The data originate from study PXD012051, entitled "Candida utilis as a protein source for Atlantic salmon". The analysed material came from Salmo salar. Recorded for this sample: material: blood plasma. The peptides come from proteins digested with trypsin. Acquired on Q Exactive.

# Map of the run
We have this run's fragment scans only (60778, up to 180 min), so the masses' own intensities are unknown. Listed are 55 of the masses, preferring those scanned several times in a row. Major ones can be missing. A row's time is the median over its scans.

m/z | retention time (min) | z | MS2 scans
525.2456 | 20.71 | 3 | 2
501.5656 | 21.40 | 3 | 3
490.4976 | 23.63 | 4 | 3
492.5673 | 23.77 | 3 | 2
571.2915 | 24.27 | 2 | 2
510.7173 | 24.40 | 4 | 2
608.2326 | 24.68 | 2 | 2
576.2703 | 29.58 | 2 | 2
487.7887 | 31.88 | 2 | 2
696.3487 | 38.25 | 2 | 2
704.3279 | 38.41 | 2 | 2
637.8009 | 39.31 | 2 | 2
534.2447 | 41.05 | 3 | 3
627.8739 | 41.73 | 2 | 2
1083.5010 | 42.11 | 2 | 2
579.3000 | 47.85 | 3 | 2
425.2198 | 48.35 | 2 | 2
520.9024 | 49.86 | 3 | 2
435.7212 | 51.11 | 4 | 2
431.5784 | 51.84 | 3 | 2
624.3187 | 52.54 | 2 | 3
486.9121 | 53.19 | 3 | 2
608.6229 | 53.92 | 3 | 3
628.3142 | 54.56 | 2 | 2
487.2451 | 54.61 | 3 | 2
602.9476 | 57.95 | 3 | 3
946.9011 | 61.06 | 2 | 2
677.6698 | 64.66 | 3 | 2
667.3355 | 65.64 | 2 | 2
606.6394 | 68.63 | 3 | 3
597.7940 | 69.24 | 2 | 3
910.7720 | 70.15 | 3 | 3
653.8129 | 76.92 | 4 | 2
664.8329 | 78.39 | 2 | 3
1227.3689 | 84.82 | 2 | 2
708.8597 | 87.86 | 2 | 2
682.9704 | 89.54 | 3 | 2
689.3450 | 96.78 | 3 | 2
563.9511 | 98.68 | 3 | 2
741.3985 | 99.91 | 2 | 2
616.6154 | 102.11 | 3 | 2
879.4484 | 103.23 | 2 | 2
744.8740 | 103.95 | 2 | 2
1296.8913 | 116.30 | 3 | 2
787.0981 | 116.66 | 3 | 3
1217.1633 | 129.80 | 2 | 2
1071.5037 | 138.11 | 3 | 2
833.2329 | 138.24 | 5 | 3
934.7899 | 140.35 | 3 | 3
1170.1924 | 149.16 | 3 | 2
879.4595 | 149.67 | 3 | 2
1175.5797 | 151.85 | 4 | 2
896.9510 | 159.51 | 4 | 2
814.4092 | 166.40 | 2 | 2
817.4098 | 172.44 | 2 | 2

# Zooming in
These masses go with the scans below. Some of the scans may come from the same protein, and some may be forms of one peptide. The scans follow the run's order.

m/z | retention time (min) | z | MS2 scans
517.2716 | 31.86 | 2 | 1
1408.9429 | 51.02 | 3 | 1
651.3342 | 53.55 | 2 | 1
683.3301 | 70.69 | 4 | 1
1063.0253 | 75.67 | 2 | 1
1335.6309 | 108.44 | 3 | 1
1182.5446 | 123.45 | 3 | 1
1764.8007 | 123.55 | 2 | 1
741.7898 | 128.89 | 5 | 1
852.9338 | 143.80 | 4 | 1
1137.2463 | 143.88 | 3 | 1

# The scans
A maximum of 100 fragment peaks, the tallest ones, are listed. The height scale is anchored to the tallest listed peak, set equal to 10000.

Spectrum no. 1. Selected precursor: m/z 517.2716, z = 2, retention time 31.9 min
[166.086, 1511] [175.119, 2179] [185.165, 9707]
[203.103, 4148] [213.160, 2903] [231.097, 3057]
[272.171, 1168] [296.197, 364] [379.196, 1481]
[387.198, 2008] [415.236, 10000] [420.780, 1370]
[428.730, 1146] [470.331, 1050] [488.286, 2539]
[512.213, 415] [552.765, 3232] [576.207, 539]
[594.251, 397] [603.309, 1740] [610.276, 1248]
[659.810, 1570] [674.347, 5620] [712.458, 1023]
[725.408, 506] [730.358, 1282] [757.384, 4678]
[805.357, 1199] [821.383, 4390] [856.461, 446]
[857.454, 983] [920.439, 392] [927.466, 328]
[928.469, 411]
Peptide call: IVM[Oxidation]ADNQVK
How sure: confident, 99%
Protein: a variant or close relative of Apolipoprotein B-100 isoform X1 (apobb.1, A0A1S3M8X5)
Annotation:
488.286,y4
603.309,y5
674.347,y6
821.383,y7
213.160,b2
757.384,y7-CH4SO
296.197,b3-CH4SO
185.165,a2

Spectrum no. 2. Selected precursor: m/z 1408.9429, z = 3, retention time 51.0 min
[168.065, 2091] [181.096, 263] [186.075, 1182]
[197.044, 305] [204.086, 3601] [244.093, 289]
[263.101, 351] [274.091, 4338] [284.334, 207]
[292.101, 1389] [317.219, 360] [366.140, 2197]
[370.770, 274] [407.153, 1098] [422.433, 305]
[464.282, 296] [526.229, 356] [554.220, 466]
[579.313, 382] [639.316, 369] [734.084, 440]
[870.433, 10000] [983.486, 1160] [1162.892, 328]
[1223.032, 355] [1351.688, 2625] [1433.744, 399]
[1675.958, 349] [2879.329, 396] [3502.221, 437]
Peptide call: unassigned

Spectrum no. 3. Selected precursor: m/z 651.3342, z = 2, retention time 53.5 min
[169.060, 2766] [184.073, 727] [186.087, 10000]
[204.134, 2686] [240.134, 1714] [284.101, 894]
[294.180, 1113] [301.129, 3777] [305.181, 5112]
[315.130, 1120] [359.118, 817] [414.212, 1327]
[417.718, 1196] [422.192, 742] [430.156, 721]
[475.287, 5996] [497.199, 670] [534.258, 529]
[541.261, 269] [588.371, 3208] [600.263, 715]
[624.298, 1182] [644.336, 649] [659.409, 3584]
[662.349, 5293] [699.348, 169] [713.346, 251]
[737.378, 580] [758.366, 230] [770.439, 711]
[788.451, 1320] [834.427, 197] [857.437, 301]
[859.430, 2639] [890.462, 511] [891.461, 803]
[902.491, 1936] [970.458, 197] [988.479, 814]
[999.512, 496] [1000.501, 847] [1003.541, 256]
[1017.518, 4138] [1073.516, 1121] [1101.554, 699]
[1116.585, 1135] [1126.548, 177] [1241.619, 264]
Peptide call: ANVDNEALGLTGK
How sure: fairly confident, 90%
Protein: a variant or close relative of Apolipoprotein B-100 isoform X1 (apobb.1, A0A1S3M8X5)
Annotation:
204.134,y2
305.181,y3
475.287,y5
588.371,y6
659.409,y7
788.451,y8
902.491,y9
1017.518,y10
1116.585,y11
186.087,b2
770.439,y8-H2O
999.512,y10-H2O
1000.501,y10-NH3
169.060,b2-NH3
497.199,b5-NH3
315.130,internal-NEA
359.118,internal-DNE
430.156,internal-DNEA

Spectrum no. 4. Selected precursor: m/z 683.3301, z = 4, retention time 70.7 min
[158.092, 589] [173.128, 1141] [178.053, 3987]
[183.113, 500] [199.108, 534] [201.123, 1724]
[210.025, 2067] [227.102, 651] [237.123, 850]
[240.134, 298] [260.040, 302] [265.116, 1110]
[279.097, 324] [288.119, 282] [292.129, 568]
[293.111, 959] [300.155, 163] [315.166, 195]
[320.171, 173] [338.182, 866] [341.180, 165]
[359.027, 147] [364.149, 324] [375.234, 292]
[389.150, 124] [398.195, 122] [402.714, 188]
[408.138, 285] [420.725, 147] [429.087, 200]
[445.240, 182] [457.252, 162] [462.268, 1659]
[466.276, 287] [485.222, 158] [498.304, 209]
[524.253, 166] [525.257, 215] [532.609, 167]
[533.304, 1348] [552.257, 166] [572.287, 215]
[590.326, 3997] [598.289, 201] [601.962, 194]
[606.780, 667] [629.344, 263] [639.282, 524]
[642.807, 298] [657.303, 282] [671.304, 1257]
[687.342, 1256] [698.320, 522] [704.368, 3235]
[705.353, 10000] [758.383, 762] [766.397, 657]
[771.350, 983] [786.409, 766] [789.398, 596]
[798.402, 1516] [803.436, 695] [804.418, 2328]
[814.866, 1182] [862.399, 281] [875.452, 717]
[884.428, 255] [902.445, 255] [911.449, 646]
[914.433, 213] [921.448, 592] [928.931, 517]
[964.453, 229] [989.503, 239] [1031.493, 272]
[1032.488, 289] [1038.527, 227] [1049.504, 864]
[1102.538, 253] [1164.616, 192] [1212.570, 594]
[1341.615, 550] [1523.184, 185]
Peptide call: SLHKYEYQYEAESLNAVN[Deamidated]GASSLR
How sure: fairly confident, 95%
Protein: Apolipoprotein B-100 isoform X1 (apobb.1, A0A1S3M8X5)
Annotation:
375.234,y3
462.268,y4
533.304,y5
590.326,y6
705.353,y7
804.418,y8
402.714,y8(2+)
875.452,y9
989.503,y10
201.123,b2
338.182,b3
466.276,b4
629.344,b5
758.383,b6
921.448,b7
1049.504,b8
525.257,b8(2+)
1212.570,b9
1341.615,b10
671.304,b10(2+)
771.350,b12(2+)
814.866,b13(2+)
158.092,y1-NH3
445.240,y4-NH3
687.342,y7-H2O
786.409,y8-H2O
183.113,b2-H2O
320.171,b3-H2O
1031.493,b8-H2O
1032.488,b8-NH3
698.320,b11-NH3(2+)
862.399,b14-H2O(2+)
173.128,a2
265.116,internal-YE-CO
288.119,internal-AES
292.129,internal-YQ
293.111,internal-YE
315.166,internal-SLN
364.149,internal-YEA

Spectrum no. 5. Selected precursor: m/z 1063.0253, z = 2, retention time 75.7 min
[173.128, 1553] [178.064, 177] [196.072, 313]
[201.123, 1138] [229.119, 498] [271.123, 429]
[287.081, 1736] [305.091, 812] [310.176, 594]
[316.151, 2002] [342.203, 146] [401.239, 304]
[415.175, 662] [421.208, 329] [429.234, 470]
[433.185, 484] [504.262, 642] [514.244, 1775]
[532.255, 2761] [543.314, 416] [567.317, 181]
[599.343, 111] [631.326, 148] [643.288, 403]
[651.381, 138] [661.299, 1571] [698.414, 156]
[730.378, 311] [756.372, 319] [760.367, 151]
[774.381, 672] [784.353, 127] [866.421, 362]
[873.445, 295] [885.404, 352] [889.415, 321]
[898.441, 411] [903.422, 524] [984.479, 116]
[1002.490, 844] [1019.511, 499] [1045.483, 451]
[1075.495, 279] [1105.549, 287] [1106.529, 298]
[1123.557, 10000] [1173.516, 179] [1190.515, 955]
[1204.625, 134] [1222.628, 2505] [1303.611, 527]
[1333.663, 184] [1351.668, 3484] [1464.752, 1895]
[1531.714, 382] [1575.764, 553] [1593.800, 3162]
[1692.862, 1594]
Peptide call: GSC[Carbamidomethyl]KVEIEVPQSC[Carbamidomethyl]SYILR
How sure: confident, 99%
Protein: Apolipoprotein B-100 isoform X1 (apobb.1, A0A1S3M8X5)
Annotation:
651.381,y5
898.441,y7
1123.557,y9
1222.628,y10
1351.668,y11
1464.752,y12
1593.800,y13
1692.862,y14
305.091,b3
433.185,b4
532.255,b5
661.299,b6
774.381,b7
903.422,b8
1002.490,b9
1105.549,y9-H2O
1106.529,y9-NH3
1204.625,y10-H2O
1333.663,y11-H2O
287.081,b3-H2O
415.175,b4-H2O
514.244,b5-H2O
643.288,b6-H2O
756.372,b7-H2O
984.479,b9-H2O
504.262,a5
201.123,internal-VE-CO
229.119,internal-VE
342.203,internal-VEI

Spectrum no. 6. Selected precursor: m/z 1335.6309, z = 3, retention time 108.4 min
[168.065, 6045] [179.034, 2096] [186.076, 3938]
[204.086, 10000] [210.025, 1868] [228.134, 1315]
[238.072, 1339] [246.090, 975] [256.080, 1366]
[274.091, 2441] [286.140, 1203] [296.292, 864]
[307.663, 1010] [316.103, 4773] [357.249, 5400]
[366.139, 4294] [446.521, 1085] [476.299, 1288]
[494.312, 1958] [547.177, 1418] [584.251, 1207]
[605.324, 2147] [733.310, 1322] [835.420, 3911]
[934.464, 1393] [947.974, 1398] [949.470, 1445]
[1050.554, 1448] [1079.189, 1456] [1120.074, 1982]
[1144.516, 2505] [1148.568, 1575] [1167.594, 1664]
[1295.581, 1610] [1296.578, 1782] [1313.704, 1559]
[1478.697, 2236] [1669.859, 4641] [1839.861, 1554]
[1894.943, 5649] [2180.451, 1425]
Peptide call: TTGC[Carbamidomethyl]SLSEVVNMDAEGNPVFGPAPGSDAFAAAMEKHPLK with an M+2 precursor
How sure: tentative, 55%
Protein: Apolipoprotein B-100 isoform X1 (apobb.1, A0A1S3M8X5), if the peptide is right
Annotation:
357.249,y3
494.312,y4
1313.704,y12
835.420,y16(2+)
1894.943,y19
947.974,y19(2+)
476.299,y4-H2O
1167.594,y23-H2O(2+)

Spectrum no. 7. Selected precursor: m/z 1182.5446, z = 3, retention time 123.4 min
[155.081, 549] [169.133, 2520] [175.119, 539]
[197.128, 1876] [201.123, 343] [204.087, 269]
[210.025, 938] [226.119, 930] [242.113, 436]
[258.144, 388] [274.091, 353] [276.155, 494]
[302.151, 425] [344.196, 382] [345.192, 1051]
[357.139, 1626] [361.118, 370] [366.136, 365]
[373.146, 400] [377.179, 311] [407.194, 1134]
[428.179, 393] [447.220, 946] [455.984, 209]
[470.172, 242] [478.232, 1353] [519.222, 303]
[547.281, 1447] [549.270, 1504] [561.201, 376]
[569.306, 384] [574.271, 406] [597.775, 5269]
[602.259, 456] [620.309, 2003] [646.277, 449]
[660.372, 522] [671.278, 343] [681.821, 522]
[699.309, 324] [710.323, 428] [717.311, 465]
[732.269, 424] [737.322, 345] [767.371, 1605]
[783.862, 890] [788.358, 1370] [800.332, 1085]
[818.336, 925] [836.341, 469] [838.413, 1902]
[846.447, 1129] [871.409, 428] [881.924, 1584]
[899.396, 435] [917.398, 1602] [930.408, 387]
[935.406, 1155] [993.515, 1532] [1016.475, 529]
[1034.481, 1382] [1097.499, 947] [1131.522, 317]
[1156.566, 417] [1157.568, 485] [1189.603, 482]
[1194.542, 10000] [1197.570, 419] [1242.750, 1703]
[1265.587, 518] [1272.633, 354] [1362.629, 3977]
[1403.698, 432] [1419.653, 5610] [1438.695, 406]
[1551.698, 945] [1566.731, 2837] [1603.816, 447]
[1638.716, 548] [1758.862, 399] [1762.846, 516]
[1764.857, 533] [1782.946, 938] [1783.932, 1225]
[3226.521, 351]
Peptide call: TTGC[Carbamidomethyl]SLSEVVNM[Oxidation]DAEGNPVFGPAPGSDAFAAAMEK with an M+2 precursor
How sure: leaning, 75%
Not ruled out: TTGC[Carbamidomethyl]SLSEVVNM[Oxidation]DAEGN[Deamidated]PVFGPAPGSDAFAAAMEK with an M+1 precursor (doubtful, 5%); TTGC[Carbamidomethyl]SLSEVVN[Deamidated]M[Oxidation]DAEGNPVFGPAPGSDAFAAAMEK with an M+1 precursor (doubtful, 5%)
Deamidation and a 13C precursor both add about 1 Da.
Protein: Apolipoprotein B-100 isoform X1 (apobb.1, A0A1S3M8X5)
Annotation for the first candidate:
276.155,y2
407.194,y3
478.232,y4
549.270,y5
620.309,y6
767.371,y7
838.413,y8
1097.499,y11
1194.542,y12
597.775,y12(2+)
1265.587,y13
1362.629,y14
681.821,y14(2+)
1419.653,y15
710.323,y15(2+)
1566.731,y16
783.862,y16(2+)
1762.846,y18
881.924,y18(2+)
836.341,b8
935.406,b9
1034.481,b10
258.144,y2-H2O
242.113,b3-H2O
602.259,b6-H2O
818.336,b8-H2O
917.398,b9-H2O
1016.475,b10-H2O
155.081,internal-GP
169.133,internal-PV-CO
197.128,internal-PV
201.123,internal-SL
226.119,internal-GPA
302.151,internal-FGP
344.196,internal-PVF
357.139,internal-PGSD
428.179,internal-PGSDA
569.306,internal-PVFGPA

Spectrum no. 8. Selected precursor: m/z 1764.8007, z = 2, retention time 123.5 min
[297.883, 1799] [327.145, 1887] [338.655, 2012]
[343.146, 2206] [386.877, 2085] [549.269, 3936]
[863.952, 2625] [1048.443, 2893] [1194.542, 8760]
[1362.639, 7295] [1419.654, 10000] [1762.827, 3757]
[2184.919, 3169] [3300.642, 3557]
Peptide call: TTGC[Carbamidomethyl]SLSEVVNMDAEGNPVFGPAPGSDAFAAAMEK with an M+1 precursor
How sure: tentative, 55%
Protein: Apolipoprotein B-100 isoform X1 (apobb.1, A0A1S3M8X5), if the peptide is right
Annotation:
549.269,y5
1194.542,y12
1362.639,y14
1419.654,y15

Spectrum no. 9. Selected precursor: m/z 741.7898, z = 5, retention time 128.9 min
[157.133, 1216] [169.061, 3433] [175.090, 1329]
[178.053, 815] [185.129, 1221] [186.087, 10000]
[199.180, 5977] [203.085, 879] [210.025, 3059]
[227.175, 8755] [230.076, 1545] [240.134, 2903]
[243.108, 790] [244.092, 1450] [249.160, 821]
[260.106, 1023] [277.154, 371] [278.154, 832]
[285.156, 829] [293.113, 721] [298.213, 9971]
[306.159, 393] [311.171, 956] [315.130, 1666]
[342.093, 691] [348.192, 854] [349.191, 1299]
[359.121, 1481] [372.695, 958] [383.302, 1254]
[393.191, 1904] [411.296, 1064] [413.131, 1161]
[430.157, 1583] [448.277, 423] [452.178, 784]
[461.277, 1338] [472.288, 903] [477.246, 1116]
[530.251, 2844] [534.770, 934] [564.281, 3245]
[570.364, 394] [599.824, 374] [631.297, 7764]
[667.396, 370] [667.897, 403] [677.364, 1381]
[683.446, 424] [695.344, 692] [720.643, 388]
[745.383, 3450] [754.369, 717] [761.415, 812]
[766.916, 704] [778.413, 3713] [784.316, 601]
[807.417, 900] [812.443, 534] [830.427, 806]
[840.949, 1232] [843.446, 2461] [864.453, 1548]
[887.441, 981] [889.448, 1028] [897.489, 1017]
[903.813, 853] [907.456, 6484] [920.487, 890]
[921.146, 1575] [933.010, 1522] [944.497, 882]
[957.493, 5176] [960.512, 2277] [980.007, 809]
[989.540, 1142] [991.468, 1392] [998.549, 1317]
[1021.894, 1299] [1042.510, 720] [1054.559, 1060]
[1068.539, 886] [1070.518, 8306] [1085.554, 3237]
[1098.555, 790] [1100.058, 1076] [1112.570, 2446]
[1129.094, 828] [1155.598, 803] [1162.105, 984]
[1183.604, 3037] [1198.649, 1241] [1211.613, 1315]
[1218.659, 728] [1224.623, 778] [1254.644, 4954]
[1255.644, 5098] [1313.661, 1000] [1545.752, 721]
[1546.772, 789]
Peptide call: ANVDNEALGLTGKIILTHADLTMDIQNVITHSMR
How sure: confident, 99%
Protein: a variant or close relative of Apolipoprotein B-100 isoform X1 (apobb.1, A0A1S3M8X5)
Annotation:
306.159,y2
393.191,y3
530.251,y4
631.297,y5
372.695,y6(2+)
843.446,y7
957.493,y8
1085.554,y9
1198.649,y10
599.824,y10(2+)
1313.661,y11
1545.752,y13
887.441,y15(2+)
186.087,b2
285.156,b3
1098.555,b11
534.770,y9-NH3(2+)
169.061,b2-NH3
315.130,internal-NEA
359.121,internal-DNE
430.157,internal-DNEA
Probably co-isolated: LLALYETISQAMK [z=2] - b2 227.175, y2 278.154, b3 298.213, y3 349.191, b4 411.296, y4 477.246, y5 564.281, y6 677.364, y7 778.413, y8 907.456, y9 1070.518, y10 1183.604, y11 1254.644

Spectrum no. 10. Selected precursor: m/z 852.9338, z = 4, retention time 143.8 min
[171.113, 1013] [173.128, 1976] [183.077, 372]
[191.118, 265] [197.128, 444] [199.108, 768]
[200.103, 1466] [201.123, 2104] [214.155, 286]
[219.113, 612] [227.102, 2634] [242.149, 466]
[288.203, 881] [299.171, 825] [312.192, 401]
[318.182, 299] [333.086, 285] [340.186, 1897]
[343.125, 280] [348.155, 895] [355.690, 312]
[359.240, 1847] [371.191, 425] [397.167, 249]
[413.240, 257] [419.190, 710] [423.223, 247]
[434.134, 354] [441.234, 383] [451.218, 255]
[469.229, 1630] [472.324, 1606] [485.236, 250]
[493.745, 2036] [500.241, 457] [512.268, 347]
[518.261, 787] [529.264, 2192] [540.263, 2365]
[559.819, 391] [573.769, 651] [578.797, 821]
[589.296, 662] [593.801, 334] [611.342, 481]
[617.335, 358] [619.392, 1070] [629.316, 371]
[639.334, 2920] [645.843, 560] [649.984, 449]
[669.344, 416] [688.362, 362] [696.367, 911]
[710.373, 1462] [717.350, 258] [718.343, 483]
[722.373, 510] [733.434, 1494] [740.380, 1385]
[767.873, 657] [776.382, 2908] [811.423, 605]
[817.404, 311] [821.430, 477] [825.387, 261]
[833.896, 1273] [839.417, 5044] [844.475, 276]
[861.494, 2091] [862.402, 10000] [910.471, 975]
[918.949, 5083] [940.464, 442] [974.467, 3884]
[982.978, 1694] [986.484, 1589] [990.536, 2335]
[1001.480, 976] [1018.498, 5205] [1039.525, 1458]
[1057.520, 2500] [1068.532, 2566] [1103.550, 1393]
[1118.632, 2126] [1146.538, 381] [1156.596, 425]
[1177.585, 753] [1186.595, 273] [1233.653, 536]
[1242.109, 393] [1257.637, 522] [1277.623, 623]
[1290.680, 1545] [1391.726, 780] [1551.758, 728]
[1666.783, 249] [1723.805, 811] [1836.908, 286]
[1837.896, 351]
Peptide call: VTPEIEAVAEFAVSQLGDC[Carbamidomethyl]TGDKEQNFLALR with an M+1 precursor
How sure: fairly confident, 90%
Protein: a variant or close relative of Apolipoprotein B-100 isoform X1 (apobb.1, A0A1S3M8X5)
Annotation:
288.203,y2
359.240,y3
472.324,y4
619.392,y5
733.434,y6
861.494,y7
990.536,y8
1118.632,y9
559.819,y9(2+)
1233.653,y10
617.335,y10(2+)
1290.680,y11
645.843,y11(2+)
1391.726,y12
696.367,y12(2+)
1551.758,y13
776.382,y13(2+)
1666.783,y14
833.896,y14(2+)
1723.805,y15
862.402,y15(2+)
918.949,y16(2+)
982.978,y17(2+)
1103.550,y30(3+)
201.123,b2
669.344,b6
740.380,b7
1039.525,b10
1186.595,b11
1257.637,b12
844.475,y7-NH3
767.873,y13-NH3(2+)
825.387,y14-NH3(2+)
974.467,y17-NH3(2+)
722.373,b7-H2O
173.128,a2
171.113,internal-AV
191.118,internal-FA-CO
199.108,internal-TP
214.155,internal-QL-CO
219.113,internal-FA
227.102,internal-PE
242.149,internal-QL
299.171,internal-QLG
318.182,internal-FAV
333.086,internal-GDC[Carbamidomethyl]
340.186,internal-PEI
348.155,internal-AEF
371.191,internal-EAVA
413.240,internal-IEAV
419.190,internal-AEFA
434.134,internal-GDC[Carbamidomethyl]T
441.234,internal-TPEI
469.229,internal-PEIE
540.263,internal-PEIEA
639.334,internal-PEIEAV

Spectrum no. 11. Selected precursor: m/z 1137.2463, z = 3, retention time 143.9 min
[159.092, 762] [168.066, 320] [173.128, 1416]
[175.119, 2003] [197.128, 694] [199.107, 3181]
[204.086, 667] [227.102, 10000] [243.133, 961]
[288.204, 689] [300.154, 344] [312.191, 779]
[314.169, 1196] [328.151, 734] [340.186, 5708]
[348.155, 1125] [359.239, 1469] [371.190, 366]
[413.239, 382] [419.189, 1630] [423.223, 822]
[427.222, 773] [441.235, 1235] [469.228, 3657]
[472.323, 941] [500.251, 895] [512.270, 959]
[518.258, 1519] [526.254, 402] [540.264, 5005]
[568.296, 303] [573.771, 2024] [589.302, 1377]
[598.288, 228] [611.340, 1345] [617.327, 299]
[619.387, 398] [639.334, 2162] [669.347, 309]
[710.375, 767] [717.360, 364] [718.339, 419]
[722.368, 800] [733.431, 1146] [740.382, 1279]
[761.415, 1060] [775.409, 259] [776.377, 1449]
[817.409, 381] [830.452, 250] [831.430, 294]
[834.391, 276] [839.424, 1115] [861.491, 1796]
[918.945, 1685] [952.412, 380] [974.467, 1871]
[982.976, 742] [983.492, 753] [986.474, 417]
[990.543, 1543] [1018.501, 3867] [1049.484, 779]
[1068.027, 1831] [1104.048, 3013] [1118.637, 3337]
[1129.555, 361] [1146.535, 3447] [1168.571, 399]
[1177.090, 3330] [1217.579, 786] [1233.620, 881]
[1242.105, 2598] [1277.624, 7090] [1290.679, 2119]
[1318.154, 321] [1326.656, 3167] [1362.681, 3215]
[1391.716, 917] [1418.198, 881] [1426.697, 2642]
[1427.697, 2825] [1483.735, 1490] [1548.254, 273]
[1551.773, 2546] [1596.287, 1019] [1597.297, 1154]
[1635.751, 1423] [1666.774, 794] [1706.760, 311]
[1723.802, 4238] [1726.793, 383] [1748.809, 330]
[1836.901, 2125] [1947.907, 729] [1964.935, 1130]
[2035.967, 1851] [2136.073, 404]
Peptide call: VTPEIEAVAEFAVSQLGDC[Carbamidomethyl]TGDKEQNFLALR with an M+2 precursor
How sure: fairly confident, 90%
Protein: a variant or close relative of Apolipoprotein B-100 isoform X1 (apobb.1, A0A1S3M8X5)
Annotation:
175.119,y1
288.204,y2
359.239,y3
472.323,y4
619.387,y5
733.431,y6
861.491,y7
990.543,y8
1118.637,y9
617.327,y10(2+)
1290.679,y11
1391.716,y12
1551.773,y13
776.377,y13(2+)
1666.774,y14
1723.802,y15
1836.901,y16
918.945,y16(2+)
1964.935,y17
982.976,y17(2+)
427.222,b4
669.347,b6
740.382,b7
1706.760,y15-NH3
1947.907,y17-NH3
974.467,y17-NH3(2+)
722.368,b7-H2O
1168.571,b11-H2O
173.128,a2
300.154,internal-EAV
314.169,internal-IEA
328.151,internal-TPE
340.186,internal-PEI
348.155,internal-AEF
371.190,internal-EAVA
413.239,internal-IEAV
419.189,internal-AEFA
441.235,internal-TPEI
469.228,internal-PEIE
540.264,internal-PEIEA
639.334,internal-PEIEAV

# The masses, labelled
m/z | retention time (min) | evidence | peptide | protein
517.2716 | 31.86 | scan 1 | IVM[Oxidation]ADNQVK | a variant or close relative of apobb.1
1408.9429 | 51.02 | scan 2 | unknown | -
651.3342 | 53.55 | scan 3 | ANVDNEALGLTGK | a variant or close relative of apobb.1
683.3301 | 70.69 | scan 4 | SLHKYEYQYEAESLNAVN[Deamidated]GASSLR | apobb.1
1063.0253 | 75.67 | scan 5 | GSC[Carbamidomethyl]KVEIEVPQSC[Carbamidomethyl]SYILR | apobb.1
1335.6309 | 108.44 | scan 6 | TTGC[Carbamidomethyl]SLSEVVNMDAEGNPVFGPAPGSDAFAAAMEKHPLK with an M+2 precursor (uncertain) | apobb.1, if the peptide is right
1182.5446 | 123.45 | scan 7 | TTGC[Carbamidomethyl]SLSEVVNM[Oxidation]DAEGNPVFGPAPGSDAFAAAMEK with an M+2 precursor (uncertain) | apobb.1
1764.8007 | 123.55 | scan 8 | TTGC[Carbamidomethyl]SLSEVVNMDAEGNPVFGPAPGSDAFAAAMEK with an M+1 precursor (uncertain) | apobb.1, if the peptide is right
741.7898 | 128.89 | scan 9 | ANVDNEALGLTGKIILTHADLTMDIQNVITHSMR | a variant or close relative of apobb.1
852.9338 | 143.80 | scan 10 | VTPEIEAVAEFAVSQLGDC[Carbamidomethyl]TGDKEQNFLALR with an M+1 precursor | a variant or close relative of apobb.1
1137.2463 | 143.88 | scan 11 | VTPEIEAVAEFAVSQLGDC[Carbamidomethyl]TGDKEQNFLALR with an M+2 precursor | a variant or close relative of apobb.1

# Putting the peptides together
- Scans 1, 3, 4, 5, 7, 9, 10 and 11: 7 peptides of Apolipoprotein B-100 isoform X1 (apobb.1, A0A1S3M8X5) or of its close relatives. Scans 6 and 8 may belong here too.